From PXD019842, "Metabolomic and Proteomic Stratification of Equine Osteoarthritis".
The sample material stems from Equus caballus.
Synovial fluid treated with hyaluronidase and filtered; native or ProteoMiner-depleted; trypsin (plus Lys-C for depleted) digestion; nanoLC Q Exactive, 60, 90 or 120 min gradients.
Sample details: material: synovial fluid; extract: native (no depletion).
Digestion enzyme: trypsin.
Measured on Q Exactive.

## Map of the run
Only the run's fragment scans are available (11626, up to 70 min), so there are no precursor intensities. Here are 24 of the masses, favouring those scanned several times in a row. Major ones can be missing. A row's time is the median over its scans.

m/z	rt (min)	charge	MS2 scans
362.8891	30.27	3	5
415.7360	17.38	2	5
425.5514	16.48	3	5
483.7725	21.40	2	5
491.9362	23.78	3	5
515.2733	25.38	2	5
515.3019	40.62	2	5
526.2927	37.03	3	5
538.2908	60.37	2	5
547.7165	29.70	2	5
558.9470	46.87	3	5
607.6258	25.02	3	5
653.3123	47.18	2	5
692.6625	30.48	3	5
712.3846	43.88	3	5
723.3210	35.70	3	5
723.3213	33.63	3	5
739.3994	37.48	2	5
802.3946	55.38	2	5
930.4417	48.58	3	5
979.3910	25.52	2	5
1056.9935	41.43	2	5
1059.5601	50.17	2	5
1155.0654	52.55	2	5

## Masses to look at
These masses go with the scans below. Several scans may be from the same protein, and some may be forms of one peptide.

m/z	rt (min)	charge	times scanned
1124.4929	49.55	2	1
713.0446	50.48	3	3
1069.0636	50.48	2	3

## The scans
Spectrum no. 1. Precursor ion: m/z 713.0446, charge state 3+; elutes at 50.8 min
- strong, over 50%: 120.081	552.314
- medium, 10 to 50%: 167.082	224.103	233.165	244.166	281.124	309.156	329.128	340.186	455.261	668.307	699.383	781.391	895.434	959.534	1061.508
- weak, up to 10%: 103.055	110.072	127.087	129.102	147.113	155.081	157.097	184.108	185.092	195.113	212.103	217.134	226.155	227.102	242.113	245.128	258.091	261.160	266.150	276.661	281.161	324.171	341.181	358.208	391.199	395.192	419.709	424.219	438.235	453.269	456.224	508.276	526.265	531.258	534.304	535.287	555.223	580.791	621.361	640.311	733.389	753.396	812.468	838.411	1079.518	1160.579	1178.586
Best match: C[Carbamidomethyl]PAPELLGGPSVFIFPPNPK - almost certain
Source protein: Immunoglobulin heavy constant mu (IGHM, A0A3Q2I9S7)
Identified fragments: immonium F = 120.081, int GP-CO = 127.087, y1-H2O = 129.102, y1 = 147.113, int GP = 155.081, int PS-CO = 157.097, int PS-H2O = 167.082, int PN-CO = 184.108, int PS = 185.092, int PP = 195.113, int PN = 212.103, int FP-CO = 217.134, int GPS-H2O = 224.103, y2-H2O = 226.155, int PE = 227.102, int FI-CO = 233.165, int GPS = 242.113, y2 = 244.166, int FP = 245.128, b2 = 258.091, int FI = 261.160, int PAP = 266.150, y5++ = 276.661, int PPN = 309.156, b3 = 329.128, int PEL = 340.186, y3-NH3 = 341.181, y3 = 358.208, int PAPE = 395.192, y4-NH3 = 438.235, int PELL = 453.269, y4 = 455.261, int FPPN = 456.224, int PAPEL = 508.276, y5-NH3 = 535.287, y5 = 552.314, b5 = 555.223, int PAPELL = 621.361, a6 = 640.311, b6 = 668.307, y6 = 699.383, a7 = 753.396, b7 = 781.391, y7 = 812.468, b8 = 838.411, b9 = 895.434, y8 = 959.534, b11-H2O = 1061.508, b11 = 1079.518, b12-H2O = 1160.579, b12 = 1178.586

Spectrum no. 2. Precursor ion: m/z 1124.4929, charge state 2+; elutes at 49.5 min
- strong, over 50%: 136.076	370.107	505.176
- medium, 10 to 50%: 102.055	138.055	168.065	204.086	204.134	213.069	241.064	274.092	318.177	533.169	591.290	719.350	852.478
Best match: C[Pyro-carbamidomethyl]PEYYQLDGSSFVQC[Carbamidomethyl]INGK - about even
Source protein: Complement factor H (CFH, F7E3H8), if the peptide is right
Identified fragments: immonium E = 102.055, immonium Y = 136.076, y2 = 204.134, a2 = 213.069, b2 = 241.064, y3 = 318.177, b3 = 370.107, a4 = 505.176, b4 = 533.169, y5 = 591.290, y6 = 719.350

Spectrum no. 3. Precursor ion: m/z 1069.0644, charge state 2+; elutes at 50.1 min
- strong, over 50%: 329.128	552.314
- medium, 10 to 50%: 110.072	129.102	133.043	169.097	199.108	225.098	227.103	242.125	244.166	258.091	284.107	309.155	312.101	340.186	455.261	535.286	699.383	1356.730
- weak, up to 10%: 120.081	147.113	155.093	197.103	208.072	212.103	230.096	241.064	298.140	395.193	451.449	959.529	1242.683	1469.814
The same neutral mass as scan 1, at another charge. Shared peaks include scan 1's b2, b3, y1, y2, y4, y5, y6 and y8.
Best match: C[Carbamidomethyl]PAPELLGGPSVFIFPPNPK - almost certain
Source protein: Immunoglobulin heavy constant mu (IGHM, A0A3Q2I9S7)
Identified fragments: immonium F = 120.081, y1-H2O = 129.102, a1 = 133.043, y1 = 147.113, int PA = 169.097, int PE-CO = 199.108, int PN = 212.103, int PE = 227.103, a2 = 230.096, y2 = 244.166, b2 = 258.091, int APE = 298.140, int PPN = 309.155, b3 = 329.128, int PEL = 340.186, int PAPE = 395.193, y4 = 455.261, y5-NH3 = 535.286, y5 = 552.314, y6 = 699.383, y8 = 959.529, y11 = 1242.683, y13 = 1356.730, y14 = 1469.814

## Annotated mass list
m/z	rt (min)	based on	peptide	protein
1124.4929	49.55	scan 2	C[Pyro-carbamidomethyl]PEYYQLDGSSFVQC[Carbamidomethyl]INGK (only a guess)	CFH, if the peptide is right
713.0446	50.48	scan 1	C[Carbamidomethyl]PAPELLGGPSVFIFPPNPK	IGHM
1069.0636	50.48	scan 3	C[Carbamidomethyl]PAPELLGGPSVFIFPPNPK	IGHM